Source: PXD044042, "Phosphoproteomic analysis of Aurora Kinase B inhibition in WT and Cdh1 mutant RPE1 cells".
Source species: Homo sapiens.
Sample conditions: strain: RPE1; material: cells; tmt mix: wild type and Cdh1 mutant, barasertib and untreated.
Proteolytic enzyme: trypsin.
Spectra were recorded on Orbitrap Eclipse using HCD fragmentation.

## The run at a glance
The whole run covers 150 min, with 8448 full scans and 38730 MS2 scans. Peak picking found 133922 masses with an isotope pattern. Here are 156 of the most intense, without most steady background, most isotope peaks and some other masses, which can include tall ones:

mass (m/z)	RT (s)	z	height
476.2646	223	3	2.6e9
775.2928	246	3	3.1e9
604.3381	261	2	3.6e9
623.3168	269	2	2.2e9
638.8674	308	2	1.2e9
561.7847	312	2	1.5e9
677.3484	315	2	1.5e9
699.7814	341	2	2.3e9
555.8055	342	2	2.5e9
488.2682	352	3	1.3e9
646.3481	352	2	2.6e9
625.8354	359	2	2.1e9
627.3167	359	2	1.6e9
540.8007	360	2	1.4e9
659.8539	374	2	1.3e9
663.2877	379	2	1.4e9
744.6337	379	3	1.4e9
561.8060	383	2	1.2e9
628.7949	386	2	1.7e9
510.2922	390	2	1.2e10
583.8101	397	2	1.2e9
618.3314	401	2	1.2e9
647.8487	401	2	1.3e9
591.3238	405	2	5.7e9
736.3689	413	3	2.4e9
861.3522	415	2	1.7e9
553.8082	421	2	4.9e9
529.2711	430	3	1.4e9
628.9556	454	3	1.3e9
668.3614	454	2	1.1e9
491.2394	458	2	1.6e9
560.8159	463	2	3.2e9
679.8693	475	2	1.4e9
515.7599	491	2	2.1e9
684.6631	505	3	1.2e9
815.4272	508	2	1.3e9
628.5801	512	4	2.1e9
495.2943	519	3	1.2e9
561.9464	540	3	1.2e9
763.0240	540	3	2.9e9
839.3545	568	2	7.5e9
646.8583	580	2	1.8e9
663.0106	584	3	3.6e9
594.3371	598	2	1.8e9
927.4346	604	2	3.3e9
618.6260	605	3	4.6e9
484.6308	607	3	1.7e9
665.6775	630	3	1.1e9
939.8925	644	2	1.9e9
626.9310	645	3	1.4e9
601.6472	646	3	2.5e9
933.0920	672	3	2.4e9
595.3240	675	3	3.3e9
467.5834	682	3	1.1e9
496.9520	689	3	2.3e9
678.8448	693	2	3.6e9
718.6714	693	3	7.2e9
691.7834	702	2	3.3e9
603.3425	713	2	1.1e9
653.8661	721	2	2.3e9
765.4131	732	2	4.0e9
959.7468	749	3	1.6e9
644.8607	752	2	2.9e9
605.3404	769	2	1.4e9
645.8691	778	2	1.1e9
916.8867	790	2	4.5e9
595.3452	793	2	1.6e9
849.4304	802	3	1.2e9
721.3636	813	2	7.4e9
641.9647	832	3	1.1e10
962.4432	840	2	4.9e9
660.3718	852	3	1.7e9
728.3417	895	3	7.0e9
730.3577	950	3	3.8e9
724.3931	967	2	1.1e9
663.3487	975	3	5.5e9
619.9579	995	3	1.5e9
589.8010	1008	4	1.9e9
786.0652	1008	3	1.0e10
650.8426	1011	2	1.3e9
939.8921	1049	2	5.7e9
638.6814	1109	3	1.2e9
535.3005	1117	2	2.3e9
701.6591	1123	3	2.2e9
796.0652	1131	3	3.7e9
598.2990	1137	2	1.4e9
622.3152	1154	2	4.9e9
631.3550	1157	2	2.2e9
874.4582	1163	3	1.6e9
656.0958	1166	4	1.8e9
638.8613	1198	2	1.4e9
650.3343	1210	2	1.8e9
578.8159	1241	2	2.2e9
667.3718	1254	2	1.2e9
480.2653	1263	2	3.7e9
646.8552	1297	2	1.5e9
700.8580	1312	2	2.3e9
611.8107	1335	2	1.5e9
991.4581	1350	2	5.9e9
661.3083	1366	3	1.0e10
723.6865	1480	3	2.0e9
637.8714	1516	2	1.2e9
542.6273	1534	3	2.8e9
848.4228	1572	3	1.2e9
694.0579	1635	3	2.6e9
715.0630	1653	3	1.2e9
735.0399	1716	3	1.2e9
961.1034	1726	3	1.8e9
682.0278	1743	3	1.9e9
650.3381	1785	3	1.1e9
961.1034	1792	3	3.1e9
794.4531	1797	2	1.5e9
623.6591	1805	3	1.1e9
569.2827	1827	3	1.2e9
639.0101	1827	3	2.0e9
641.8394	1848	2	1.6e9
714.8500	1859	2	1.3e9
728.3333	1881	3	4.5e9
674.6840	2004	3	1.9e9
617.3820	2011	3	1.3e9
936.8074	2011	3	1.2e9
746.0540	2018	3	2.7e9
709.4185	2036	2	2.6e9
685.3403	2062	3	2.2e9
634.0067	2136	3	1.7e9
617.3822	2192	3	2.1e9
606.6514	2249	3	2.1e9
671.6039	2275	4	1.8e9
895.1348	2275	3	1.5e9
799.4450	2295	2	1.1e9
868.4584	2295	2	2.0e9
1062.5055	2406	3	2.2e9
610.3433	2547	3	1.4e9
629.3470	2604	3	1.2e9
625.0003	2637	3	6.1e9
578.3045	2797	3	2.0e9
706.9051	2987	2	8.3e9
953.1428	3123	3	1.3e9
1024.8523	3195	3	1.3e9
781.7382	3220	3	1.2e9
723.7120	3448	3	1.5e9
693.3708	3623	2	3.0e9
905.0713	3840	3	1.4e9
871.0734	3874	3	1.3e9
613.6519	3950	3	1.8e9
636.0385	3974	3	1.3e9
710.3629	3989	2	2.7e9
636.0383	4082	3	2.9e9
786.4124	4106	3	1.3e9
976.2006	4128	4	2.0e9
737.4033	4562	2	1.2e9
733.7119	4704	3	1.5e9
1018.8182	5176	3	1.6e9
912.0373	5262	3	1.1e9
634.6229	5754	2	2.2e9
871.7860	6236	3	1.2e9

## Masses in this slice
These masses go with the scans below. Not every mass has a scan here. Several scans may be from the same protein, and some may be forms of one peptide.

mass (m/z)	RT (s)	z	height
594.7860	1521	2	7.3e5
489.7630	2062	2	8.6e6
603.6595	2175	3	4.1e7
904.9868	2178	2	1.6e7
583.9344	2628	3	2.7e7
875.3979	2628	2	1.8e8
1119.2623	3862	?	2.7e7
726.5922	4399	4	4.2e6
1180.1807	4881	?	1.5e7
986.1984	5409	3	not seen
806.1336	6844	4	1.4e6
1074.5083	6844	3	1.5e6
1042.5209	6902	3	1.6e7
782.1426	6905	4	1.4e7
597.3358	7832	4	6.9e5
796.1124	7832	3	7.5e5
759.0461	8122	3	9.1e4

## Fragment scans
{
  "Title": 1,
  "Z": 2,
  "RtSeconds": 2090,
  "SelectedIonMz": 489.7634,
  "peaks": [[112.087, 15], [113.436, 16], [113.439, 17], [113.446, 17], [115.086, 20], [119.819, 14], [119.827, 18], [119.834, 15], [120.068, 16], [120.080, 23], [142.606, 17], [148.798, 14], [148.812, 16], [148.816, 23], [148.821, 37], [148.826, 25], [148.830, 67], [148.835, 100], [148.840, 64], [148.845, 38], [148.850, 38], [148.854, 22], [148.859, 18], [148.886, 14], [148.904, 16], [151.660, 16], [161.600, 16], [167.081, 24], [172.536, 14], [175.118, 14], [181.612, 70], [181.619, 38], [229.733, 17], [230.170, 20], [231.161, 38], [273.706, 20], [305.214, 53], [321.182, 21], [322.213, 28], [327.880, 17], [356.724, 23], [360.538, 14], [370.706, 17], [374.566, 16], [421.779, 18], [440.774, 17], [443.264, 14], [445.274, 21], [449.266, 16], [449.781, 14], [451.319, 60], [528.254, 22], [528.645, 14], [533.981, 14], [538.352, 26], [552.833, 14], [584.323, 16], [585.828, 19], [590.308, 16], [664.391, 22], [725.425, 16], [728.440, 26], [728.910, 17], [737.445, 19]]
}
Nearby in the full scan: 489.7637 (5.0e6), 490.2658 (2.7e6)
Fragment matches: no ion series assigned
Proposed peptide: unassigned

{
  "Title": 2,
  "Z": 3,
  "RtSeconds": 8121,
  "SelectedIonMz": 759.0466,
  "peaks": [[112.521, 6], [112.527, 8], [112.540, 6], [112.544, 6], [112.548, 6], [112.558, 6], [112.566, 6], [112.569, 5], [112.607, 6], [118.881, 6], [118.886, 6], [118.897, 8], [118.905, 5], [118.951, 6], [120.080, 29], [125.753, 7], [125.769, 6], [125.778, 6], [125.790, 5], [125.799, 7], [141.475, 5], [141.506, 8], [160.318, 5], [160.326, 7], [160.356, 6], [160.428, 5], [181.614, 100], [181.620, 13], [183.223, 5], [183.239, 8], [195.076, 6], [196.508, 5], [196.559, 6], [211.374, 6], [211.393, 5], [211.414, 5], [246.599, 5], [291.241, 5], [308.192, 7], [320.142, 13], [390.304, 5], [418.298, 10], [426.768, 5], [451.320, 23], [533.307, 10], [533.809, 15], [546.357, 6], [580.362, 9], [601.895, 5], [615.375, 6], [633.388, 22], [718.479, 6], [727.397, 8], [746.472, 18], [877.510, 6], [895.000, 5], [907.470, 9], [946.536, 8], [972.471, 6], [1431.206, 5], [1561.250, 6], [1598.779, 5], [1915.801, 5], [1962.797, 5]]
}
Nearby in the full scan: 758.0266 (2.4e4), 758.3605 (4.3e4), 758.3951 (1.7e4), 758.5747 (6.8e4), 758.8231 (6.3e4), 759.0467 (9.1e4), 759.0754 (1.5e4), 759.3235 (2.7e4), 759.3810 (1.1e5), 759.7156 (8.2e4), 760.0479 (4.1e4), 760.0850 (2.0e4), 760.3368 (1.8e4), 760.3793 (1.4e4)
Fragment matches:
120.08 → immonium F
390.30 → a1
418.30 → b1
451.32 → y1
546.36 → b2
580.36 → y2
615.38 → b3-H2O
633.39 → b3
718.48 → a4
727.40 → y3
746.47 → b4
877.51 → b5
907.47 → y5-CH4SO
946.54 → b6-H3PO4
Proposed peptide: [TMTpro]-LQSIMS[Phospho]FLDEM[Oxidation]EK[TMTpro]
Confidence in the match: high

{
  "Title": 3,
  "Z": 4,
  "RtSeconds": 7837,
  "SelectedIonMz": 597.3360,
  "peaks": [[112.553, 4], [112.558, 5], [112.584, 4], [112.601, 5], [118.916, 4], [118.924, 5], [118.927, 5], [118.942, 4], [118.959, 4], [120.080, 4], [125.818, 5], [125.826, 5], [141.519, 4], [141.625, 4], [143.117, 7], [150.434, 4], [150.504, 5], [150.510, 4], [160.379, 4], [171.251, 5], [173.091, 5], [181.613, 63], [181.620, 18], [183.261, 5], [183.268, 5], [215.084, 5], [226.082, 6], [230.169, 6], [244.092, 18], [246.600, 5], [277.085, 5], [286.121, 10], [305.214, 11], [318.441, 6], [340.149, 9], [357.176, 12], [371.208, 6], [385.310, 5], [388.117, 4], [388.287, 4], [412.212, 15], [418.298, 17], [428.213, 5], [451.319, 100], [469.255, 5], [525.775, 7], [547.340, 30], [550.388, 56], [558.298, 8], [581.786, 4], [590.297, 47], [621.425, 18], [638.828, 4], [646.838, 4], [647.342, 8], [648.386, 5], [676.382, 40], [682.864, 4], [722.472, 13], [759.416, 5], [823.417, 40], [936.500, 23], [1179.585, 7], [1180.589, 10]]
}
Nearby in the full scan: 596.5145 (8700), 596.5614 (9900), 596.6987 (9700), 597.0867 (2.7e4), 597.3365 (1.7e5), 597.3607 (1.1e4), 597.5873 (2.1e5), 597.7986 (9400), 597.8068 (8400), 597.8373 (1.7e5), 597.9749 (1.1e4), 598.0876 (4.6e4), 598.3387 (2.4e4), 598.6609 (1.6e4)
Fragment matches:
173.09 → int TA
226.08 → int NE-H2O
244.09 → int NE
277.09 → int EM[Oxidation]
305.21 → cleaved tag
357.18 → int INE
418.30 → b1
428.21 → int NELA
451.32 → y1
547.34 → b2
550.39 → y2
621.43 → y3
648.39 → a3
676.38 → b3
722.47 → y4
759.42 → b4-CH4SO
823.42 → b4
936.50 → b5
1179.59 → b7
1180.59 → b7+i
Proposed peptide: [TMTpro]-LEEM[Oxidation]INELAVAMTAVK[TMTpro]
Confidence in the match: high

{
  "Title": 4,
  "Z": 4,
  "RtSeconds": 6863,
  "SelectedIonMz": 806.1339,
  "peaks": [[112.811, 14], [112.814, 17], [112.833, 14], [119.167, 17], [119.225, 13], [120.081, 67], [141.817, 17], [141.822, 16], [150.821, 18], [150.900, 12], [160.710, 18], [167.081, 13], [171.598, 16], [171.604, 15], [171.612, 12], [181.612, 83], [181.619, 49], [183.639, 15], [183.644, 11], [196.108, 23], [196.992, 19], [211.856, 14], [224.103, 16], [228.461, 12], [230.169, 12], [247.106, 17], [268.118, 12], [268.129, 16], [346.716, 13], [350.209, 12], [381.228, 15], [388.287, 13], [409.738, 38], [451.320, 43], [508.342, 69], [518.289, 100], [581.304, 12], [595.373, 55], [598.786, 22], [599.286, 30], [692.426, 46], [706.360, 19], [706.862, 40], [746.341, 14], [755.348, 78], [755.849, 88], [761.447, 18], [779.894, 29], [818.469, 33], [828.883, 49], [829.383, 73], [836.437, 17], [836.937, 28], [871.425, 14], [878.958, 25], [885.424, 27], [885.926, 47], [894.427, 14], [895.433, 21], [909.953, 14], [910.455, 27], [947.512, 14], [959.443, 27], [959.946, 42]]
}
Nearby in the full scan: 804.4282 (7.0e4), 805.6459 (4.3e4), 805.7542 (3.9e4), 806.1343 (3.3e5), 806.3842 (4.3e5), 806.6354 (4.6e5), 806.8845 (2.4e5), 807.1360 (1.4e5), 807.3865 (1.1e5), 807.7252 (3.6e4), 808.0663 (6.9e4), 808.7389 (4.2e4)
Fragment matches:
120.08 → immonium F
346.72 → y4(2+)
381.23 → y5-H3PO4(2+)
409.74 → y6-H3PO4(2+)
451.32 → y1
508.34 → y2
518.29 → b3-H3PO4
581.30 → int PRPTE
595.37 → y3
598.79 → b8(2+)
599.29 → b8(2+)+i
692.43 → y4
706.36 → b11-H3PO4(2+)
746.34 → b11-H2O(2+)
755.35 → b11(2+)
755.85 → b11(2+)+i
761.45 → y5-H3PO4
779.89 → b12-H3PO4(2+)
818.47 → y6-H3PO4
828.88 → b12(2+)
829.38 → b12(2+)+i
836.44 → b13-H3PO4(2+)
836.94 → b13-H3PO4(2+)+i
885.42 → b13(2+)
885.93 → b13(2+)+i
909.95 → b14-H3PO4(2+)
910.46 → b14-H3PO4(2+)+i
947.51 → y7-H3PO4
Proposed peptide: [TMTpro]-SGS[Phospho]PRPTEPTDFLM[Oxidation]LFEGS[Phospho]PSGK[TMTpro]
Confidence in the match: fairly high
Lower-ranked matches: [TMTpro]-S[Phospho]GSPRPTEPTDFLM[Oxidation]LFEGS[Phospho]PSGK[TMTpro] (very low)

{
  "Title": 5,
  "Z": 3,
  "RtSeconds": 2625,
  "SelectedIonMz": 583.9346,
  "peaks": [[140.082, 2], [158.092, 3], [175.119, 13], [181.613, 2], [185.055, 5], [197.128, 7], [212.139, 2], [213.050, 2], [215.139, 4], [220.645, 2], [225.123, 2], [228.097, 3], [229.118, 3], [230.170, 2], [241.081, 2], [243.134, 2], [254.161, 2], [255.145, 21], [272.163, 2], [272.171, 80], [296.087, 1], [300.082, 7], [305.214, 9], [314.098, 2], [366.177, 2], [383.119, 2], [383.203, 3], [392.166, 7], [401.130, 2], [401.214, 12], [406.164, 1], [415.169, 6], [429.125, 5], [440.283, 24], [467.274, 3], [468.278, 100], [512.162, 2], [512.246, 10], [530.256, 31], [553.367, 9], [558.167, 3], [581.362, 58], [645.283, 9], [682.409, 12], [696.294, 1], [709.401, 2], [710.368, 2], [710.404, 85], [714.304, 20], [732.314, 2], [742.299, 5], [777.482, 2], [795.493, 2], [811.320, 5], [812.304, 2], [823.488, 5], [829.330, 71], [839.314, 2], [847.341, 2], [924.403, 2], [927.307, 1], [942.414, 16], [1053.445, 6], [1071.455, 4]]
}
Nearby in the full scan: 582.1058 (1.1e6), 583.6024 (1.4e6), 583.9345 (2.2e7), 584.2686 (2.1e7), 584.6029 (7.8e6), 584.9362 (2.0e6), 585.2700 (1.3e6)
Fragment matches:
158.09 → y1-NH3
175.12 → y1
215.14 → int IE-CO
225.12 → int IE-H2O
229.12 → int ID
243.13 → int IE
254.16 → y2-H2O
255.15 → y2-NH3
272.17 → y2
305.21 → cleaved tag
383.20 → y3-H2O
401.21 → y3
415.17 → y7-H3PO4(2+)
440.28 → a1
468.28 → b1
512.25 → y4-H2O
530.26 → y4
553.37 → a2
581.36 → b2
645.28 → y5
682.41 → a3
710.40 → b3
714.30 → y6-H3PO4
795.49 → a4
823.49 → b4
829.33 → y7-H3PO4
927.31 → y7
942.41 → y8-H3PO4
1071.46 → y9-H3PO4
Proposed peptide: [TMTpro]-YIEIDS[Phospho]DEEPR
Confidence in the match: high

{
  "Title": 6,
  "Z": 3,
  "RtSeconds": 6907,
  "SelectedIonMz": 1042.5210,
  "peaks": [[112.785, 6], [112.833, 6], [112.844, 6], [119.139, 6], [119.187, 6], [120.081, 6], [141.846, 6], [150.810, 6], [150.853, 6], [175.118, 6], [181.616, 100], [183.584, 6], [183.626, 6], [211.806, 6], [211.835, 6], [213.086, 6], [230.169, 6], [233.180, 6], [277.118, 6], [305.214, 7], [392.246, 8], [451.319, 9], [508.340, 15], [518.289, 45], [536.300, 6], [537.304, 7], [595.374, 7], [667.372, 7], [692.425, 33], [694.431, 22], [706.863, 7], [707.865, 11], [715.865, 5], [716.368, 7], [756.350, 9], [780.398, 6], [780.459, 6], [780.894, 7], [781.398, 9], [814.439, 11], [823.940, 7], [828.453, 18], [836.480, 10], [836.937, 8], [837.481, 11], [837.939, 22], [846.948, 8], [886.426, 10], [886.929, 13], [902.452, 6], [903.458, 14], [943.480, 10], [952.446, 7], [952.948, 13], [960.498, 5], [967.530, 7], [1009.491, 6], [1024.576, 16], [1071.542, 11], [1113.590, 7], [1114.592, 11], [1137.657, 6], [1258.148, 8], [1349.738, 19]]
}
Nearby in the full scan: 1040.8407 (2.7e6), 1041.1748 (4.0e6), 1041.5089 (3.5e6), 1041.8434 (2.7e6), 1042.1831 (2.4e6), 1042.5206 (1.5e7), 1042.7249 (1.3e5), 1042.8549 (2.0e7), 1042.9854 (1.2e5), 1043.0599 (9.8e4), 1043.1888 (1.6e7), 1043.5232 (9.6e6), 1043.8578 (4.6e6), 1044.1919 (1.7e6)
Fragment matches:
120.08 → immonium F
305.21 → cleaved tag
392.25 → b1
451.32 → y1
508.34 → y2
518.29 → b3-H3PO4
595.37 → y3
692.43 → y4
836.48 → y6
1071.54 → y17-H2O(2+)
Proposed peptide: [TMTpro]-SGS[Phospho]PRPTEPTDFLMLFEGSPSGK[TMTpro]
Confidence in the match: low
Lower-ranked matches: [TMTpro]-SGSPRPTEPT[Phospho]DFLMLFEGSPSGK[TMTpro] (very low); [TMTpro]-SGSPRPTEPTDFLMLFEGS[Phospho]PSGK[TMTpro] (very low); [TMTpro]-SGSPRPT[Phospho]EPTDFLMLFEGSPSGK[TMTpro] (very low)

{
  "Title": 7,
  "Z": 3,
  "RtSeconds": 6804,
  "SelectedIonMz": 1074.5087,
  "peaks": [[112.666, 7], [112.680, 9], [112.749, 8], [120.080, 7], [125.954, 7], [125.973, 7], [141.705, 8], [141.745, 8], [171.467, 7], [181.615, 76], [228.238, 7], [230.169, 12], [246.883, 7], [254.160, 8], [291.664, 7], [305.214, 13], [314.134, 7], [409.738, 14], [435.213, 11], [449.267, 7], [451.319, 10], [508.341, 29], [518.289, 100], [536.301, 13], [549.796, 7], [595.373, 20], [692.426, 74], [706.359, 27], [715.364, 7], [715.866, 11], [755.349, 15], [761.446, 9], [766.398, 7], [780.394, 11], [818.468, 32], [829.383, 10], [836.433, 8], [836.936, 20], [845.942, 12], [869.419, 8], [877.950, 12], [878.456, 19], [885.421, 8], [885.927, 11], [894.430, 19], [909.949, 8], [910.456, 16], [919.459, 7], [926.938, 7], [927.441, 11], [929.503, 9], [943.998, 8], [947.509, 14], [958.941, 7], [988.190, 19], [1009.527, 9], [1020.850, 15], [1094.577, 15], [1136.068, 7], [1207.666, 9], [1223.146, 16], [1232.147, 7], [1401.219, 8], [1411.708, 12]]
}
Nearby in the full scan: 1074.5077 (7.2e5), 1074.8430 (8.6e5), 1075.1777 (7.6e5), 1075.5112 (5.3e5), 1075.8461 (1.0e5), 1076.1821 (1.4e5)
The same neutral mass as scan 4, in a different charge state. Recurring here: scan 4's b11(2+), b13(2+), y1, y2, y3 and y4.
Fragment matches:
120.08 → immonium F
254.16 → int PR
305.21 → cleaved tag
314.13 → int PTD
409.74 → y6-H3PO4(2+)
435.21 → b5(2+)
449.27 → b2
451.32 → y1
508.34 → y2
518.29 → b3-H3PO4
549.80 → b8-H3PO4(2+)
595.37 → y3
692.43 → y4
706.36 → b11-H3PO4(2+)
755.35 → b11(2+)
761.45 → y5-H3PO4
818.47 → y6-H3PO4
836.43 → b13-H3PO4(2+)
869.42 → b5
885.42 → b13(2+)
885.93 → b13(2+)+i
909.95 → b14-H3PO4(2+)
910.46 → b14-H3PO4(2+)+i
947.51 → y7-H3PO4
958.94 → b14(2+)
1094.58 → y8-H3PO4
1207.67 → y9-H3PO4
1411.71 → b11-H3PO4
Proposed peptide: [TMTpro]-SGS[Phospho]PRPTEPTDFLM[Oxidation]LFEGS[Phospho]PSGK[TMTpro]
Confidence in the match: high

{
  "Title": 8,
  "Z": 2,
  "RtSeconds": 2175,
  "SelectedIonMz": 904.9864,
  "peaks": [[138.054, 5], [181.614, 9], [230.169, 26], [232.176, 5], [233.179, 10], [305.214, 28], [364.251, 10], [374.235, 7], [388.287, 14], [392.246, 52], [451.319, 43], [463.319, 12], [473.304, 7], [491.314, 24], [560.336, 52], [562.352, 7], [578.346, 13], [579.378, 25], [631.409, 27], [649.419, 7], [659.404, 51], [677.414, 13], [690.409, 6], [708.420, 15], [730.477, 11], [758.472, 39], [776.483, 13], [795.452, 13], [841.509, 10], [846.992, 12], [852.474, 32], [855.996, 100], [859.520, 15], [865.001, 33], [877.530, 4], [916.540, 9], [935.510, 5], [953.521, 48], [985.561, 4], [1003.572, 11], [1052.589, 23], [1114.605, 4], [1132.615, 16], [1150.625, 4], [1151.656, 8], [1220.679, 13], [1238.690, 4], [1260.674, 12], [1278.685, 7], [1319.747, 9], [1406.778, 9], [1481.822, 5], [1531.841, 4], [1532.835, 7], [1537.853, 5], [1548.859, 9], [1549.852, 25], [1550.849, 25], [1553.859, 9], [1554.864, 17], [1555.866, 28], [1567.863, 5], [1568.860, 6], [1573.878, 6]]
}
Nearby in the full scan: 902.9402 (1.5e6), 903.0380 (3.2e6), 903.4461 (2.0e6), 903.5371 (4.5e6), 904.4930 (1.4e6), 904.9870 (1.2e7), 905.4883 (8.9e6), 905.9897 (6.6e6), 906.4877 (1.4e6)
Fragment matches:
305.21 → cleaved tag
364.25 → a1
392.25 → b1
451.32 → y1
463.32 → a2
473.30 → b2-H2O
491.31 → b2
560.34 → b3-H3PO4
562.35 → y2-NH3
579.38 → y2
659.40 → b4-H3PO4
690.41 → y3-H2O
708.42 → y3
758.47 → b5-H3PO4
795.45 → y4
852.47 → y5
856.00 → parent-H3PO4(2+)
859.52 → b6-H3PO4
916.54 → b7-H3PO4
935.51 → y6-H2O
953.52 → y6
1003.57 → b8-H3PO4
1052.59 → y7
1132.62 → b9-H3PO4
1151.66 → y8
1220.68 → y9-H3PO4
1260.67 → b10-H3PO4
1319.75 → y10-H3PO4
Proposed peptide: [TMTpro]-SVS[Phospho]VVTGSEQK[TMTpro]
Confidence in the match: high

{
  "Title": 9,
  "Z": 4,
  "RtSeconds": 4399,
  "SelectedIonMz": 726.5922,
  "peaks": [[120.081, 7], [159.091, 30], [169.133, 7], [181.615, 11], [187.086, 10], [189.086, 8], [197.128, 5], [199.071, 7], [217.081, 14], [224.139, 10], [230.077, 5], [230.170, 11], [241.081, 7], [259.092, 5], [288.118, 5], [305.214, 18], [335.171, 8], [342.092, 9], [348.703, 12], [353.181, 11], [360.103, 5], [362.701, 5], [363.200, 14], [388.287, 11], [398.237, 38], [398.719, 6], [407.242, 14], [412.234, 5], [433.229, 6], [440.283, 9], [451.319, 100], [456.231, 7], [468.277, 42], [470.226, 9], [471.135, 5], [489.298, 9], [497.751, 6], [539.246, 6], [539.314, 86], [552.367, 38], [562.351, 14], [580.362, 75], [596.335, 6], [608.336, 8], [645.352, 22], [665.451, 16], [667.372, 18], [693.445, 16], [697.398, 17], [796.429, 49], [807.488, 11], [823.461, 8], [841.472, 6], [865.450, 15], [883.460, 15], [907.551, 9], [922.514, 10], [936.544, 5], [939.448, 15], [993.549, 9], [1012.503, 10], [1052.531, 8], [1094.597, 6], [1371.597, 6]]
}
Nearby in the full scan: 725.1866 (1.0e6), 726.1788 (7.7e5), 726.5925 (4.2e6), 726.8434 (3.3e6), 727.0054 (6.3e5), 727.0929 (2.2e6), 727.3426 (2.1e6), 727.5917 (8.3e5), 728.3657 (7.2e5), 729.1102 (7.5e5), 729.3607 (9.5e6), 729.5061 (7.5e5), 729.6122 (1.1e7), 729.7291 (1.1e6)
Fragment matches:
159.09 → immonium W
189.09 → int SE-CO
199.07 → int SE-H2O
217.08 → int SE
230.08 → int DN
241.08 → int EE-H2O
259.09 → int EE
288.12 → int ASE
305.21 → cleaved tag
342.09 → int EDD-H2O
360.10 → int EDD
440.28 → a1
451.32 → y1
468.28 → b1
539.31 → b2
562.35 → y2-H2O
580.36 → y2
693.45 → y3
697.40 → a3
796.43 → b4
807.49 → y4
865.45 → b5-H2O
883.46 → b5
922.51 → y5
993.55 → y6
1012.50 → b6
1094.60 → y7
1371.60 → b9
Proposed peptide: [TMTpro]-YAWASEEDDAS[Phospho]SLTADNLEK[TMTpro]
Confidence in the match: low
Lower-ranked matches: [TMTpro]-YAWASEEDDASS[Phospho]LTADNLEK[TMTpro] (low)

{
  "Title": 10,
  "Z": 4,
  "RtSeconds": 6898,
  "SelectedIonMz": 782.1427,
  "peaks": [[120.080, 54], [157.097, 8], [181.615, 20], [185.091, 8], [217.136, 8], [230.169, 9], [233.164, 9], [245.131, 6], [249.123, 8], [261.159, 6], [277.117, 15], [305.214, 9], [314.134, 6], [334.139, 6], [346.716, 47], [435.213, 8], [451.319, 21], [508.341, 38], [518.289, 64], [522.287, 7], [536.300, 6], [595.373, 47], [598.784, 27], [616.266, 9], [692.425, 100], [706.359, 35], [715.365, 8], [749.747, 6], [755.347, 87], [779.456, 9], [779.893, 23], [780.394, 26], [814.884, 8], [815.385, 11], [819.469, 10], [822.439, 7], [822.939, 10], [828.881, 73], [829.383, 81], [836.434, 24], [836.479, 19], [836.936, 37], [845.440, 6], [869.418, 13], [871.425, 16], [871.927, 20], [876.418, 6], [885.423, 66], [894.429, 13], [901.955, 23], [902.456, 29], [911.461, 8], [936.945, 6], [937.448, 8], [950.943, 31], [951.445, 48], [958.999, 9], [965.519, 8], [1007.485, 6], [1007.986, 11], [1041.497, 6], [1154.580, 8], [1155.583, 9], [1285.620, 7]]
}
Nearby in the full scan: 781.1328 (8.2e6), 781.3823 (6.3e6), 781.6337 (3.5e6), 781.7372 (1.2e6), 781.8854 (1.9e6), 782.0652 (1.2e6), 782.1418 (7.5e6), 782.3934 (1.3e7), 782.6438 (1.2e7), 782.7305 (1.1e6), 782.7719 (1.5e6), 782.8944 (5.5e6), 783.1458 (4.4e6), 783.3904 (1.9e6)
Relative to scan 7, the neutral mass is about 95.96 Da lighter. The peaks in common include scan 7's b5, b5(2+), b11(2+), b13(2+), y1, y2, y3 and y4.
Fragment matches:
120.08 → immonium F
157.10 → int SP-CO
185.09 → int SP
217.14 → int LM-CO
233.16 → int FL-CO
245.13 → int LM
249.12 → int FE-CO
261.16 → int FL
277.12 → int FE
305.21 → cleaved tag
314.13 → int PTD
334.14 → int FEG
346.72 → y4(2+)
435.21 → b5(2+)
451.32 → y1
508.34 → y2
518.29 → b3-H3PO4
595.37 → y3
598.78 → b8(2+)
616.27 → b3
692.43 → y4
706.36 → b11-H3PO4(2+)
755.35 → b11(2+)
779.46 → y5
779.89 → b12-H3PO4(2+)
780.39 → b12-H3PO4(2+)+i
828.88 → b12(2+)
829.38 → b12(2+)+i
836.43 → b13-H3PO4(2+)
836.48 → y6
836.94 → b13-H3PO4(2+)+i
869.42 → b5
876.42 → b13-H2O(2+)
885.42 → b13(2+)
901.96 → b14-H3PO4(2+)
902.46 → b14-H3PO4(2+)+i
950.94 → b14(2+)
951.45 → b14(2+)+i
965.52 → y7
1007.49 → b15(2+)
1007.99 → b15(2+)+i
Proposed peptide: [TMTpro]-SGS[Phospho]PRPTEPTDFLMLFEGSPSGK[TMTpro]
Confidence in the match: fairly high
Lower-ranked matches: [TMTpro]-S[Phospho]GSPRPTEPTDFLMLFEGSPSGK[TMTpro] (very low)

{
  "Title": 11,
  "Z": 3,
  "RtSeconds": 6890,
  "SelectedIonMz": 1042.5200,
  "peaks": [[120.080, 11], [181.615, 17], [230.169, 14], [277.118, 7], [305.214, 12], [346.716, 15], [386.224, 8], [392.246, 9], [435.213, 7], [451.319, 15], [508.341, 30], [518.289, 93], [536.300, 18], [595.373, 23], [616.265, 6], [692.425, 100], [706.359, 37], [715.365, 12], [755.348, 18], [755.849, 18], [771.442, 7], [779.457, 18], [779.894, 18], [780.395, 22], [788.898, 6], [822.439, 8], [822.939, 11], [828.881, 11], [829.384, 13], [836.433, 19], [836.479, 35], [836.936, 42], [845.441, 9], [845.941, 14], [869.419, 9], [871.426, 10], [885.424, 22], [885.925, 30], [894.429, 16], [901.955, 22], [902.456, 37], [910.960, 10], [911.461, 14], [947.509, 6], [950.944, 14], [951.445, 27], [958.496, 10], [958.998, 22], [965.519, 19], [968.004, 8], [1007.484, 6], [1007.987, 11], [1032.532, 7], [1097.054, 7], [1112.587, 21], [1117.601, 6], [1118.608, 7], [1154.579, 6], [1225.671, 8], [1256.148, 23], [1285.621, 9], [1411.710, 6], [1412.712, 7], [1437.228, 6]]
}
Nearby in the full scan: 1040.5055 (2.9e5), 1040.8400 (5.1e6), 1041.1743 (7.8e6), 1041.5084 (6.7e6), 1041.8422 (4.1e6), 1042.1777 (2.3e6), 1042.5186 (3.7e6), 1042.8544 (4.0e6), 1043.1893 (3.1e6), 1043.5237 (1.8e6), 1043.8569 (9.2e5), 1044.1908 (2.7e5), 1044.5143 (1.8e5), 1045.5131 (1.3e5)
The same neutral mass as scan 10, at another charge and at about the same time. Shared peaks include that scan's y1, y2, y3, y4, y4(2+), y5, y6 and y7.
Fragment matches:
120.08 → immonium F
277.12 → int FE
305.21 → cleaved tag
346.72 → y4(2+)
386.22 → b5-H3PO4(2+)
392.25 → b1
435.21 → b5(2+)
451.32 → y1
508.34 → y2
518.29 → b3-H3PO4
595.37 → y3
616.27 → b3
692.43 → y4
706.36 → b11-H3PO4(2+)
755.35 → b11(2+)
755.85 → b11(2+)+i
771.44 → b5-H3PO4
779.46 → y5
779.89 → b12-H3PO4(2+)
780.40 → b12-H3PO4(2+)+i
828.88 → b12(2+)
829.38 → b12(2+)+i
836.43 → b13-H3PO4(2+)
836.48 → y6
869.42 → b5
885.42 → b13(2+)
885.93 → b13(2+)+i
901.96 → b14-H3PO4(2+)
902.46 → b14-H3PO4(2+)+i
947.51 → y7-H2O
950.94 → b14(2+)
951.45 → b14(2+)+i
958.50 → b15-H3PO4(2+)
959.00 → b15-H3PO4(2+)+i
965.52 → y7
1007.48 → b15(2+)
1007.99 → b15(2+)+i
1112.59 → y8
1225.67 → y9
1411.71 → b11-H3PO4
1412.71 → b11-H3PO4+i
Proposed peptide: [TMTpro]-SGS[Phospho]PRPTEPTDFLMLFEGSPSGK[TMTpro]
Confidence in the match: high

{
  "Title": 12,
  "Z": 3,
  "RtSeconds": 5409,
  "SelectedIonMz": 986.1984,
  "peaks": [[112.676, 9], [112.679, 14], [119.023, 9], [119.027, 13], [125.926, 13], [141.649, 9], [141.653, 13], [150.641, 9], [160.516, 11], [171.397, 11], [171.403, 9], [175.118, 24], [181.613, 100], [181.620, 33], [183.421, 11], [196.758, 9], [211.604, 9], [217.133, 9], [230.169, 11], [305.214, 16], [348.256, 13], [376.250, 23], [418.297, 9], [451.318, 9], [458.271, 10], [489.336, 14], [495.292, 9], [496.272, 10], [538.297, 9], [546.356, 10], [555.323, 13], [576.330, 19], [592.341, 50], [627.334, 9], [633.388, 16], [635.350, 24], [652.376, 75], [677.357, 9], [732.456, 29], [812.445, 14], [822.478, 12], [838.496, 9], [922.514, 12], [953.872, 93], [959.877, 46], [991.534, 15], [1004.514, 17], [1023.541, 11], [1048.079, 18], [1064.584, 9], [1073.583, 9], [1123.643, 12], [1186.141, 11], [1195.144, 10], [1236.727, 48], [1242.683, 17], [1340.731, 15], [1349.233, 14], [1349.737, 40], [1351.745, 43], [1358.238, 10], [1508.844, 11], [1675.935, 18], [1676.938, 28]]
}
Fragment matches:
175.12 → y1
305.21 → cleaved tag
348.26 → a1
376.25 → b1
458.27 → y4
489.34 → b2
538.30 → y5-NH3
546.36 → b3
555.32 → y5
592.34 → b9-H3PO4(2+)
633.39 → b4
635.35 → y6-NH3
652.38 → y6
732.46 → b5
822.48 → y8
1123.64 → y11
1236.73 → y12
1351.75 → y13
1675.94 → y17
1676.94 → y17+i
Proposed peptide: [TMTpro]-AIGSVPERS[Phospho]PAGVDLSLTGLPPPVSR
Confidence in the match: high

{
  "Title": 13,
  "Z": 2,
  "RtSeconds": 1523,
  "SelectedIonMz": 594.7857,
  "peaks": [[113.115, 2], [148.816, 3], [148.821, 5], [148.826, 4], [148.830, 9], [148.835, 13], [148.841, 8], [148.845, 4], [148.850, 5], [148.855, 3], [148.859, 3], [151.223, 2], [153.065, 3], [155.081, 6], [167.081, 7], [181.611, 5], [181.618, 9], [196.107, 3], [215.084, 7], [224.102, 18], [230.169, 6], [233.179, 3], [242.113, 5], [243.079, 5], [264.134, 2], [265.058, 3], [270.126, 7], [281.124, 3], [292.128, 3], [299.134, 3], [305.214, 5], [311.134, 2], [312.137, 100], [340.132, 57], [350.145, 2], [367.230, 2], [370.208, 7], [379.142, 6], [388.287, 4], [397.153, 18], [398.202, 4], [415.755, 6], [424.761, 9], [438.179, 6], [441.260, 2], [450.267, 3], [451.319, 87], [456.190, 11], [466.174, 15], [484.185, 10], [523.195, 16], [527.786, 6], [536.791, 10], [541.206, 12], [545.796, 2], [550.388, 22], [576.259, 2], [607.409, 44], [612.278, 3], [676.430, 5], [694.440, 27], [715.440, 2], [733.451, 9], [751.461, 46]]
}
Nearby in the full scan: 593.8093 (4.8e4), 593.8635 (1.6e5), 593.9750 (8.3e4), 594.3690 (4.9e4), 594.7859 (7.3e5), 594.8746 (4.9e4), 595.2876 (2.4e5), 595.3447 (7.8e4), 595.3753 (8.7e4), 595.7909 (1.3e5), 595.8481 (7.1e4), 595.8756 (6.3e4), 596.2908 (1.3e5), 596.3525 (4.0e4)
Fragment matches:
155.08 → int PG
224.10 → int PGS-H2O
242.11 → int PGS
243.08 → b2-H3PO4
265.06 → int S[Phospho]P
299.13 → int PGSG
305.21 → cleaved tag
340.13 → b3-H3PO4
367.23 → y5-H2O(2+)
397.15 → b4-H3PO4
398.20 → int PGSGV
415.76 → y6-H2O(2+)
424.76 → y6(2+)
451.32 → y1
484.19 → b5-H3PO4
541.21 → b6-H3PO4
545.80 → parent-H3PO4(2+)
550.39 → y2
607.41 → y3
676.43 → y4-H2O
694.44 → y4
733.45 → y5-H2O
751.46 → y5
Proposed peptide: [Acetyl]-MS[Phospho]PGSGVK[TMTpro]
Confidence in the match: high

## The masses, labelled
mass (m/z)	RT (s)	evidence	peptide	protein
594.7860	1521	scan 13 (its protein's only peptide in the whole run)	[Acetyl]-MS[Phospho]PGSGVK[TMTpro]	CCSAP (rests on one peptide)
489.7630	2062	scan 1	unknown	-
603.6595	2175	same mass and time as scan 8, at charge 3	[TMTpro]-SVS[Phospho]VVTGSEQK[TMTpro]	CEP131
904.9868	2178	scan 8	[TMTpro]-SVS[Phospho]VVTGSEQK[TMTpro]	CEP131
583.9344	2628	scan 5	[TMTpro]-YIEIDS[Phospho]DEEPR	SDAD1
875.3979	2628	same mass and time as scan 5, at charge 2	[TMTpro]-YIEIDS[Phospho]DEEPR	SDAD1
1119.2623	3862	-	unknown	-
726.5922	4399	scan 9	[TMTpro]-YAWASEEDDAS[Phospho]SLTADNLEK[TMTpro] (site uncertain)	a variant or close relative of CEP131
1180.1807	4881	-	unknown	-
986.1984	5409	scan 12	[TMTpro]-AIGSVPERS[Phospho]PAGVDLSLTGLPPPVSR	CEP131
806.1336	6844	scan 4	[TMTpro]-SGS[Phospho]PRPTEPTDFLM[Oxidation]LFEGS[Phospho]PSGK[TMTpro] (site uncertain)	CEP131
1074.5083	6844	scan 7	[TMTpro]-SGS[Phospho]PRPTEPTDFLM[Oxidation]LFEGS[Phospho]PSGK[TMTpro]	CEP131
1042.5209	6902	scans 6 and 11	[TMTpro]-SGS[Phospho]PRPTEPTDFLMLFEGSPSGK[TMTpro]	CEP131
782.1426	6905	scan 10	[TMTpro]-SGS[Phospho]PRPTEPTDFLMLFEGSPSGK[TMTpro] (site uncertain)	CEP131
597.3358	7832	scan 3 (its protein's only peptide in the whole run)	[TMTpro]-LEEM[Oxidation]INELAVAMTAVK[TMTpro]	TMED2 (rests on one peptide)
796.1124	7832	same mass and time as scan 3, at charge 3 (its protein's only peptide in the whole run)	[TMTpro]-LEEM[Oxidation]INELAVAMTAVK[TMTpro]	TMED2 (rests on one peptide)
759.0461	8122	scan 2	[TMTpro]-LQSIMS[Phospho]FLDEM[Oxidation]EK[TMTpro]	CEP131

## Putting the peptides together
- Scans 2, 4, 6, 7, 8, 9, 10, 11 and 12: 5 peptides of Centrosomal protein of 131 kDa (CEP131, Q9UPN4) or of its close relatives.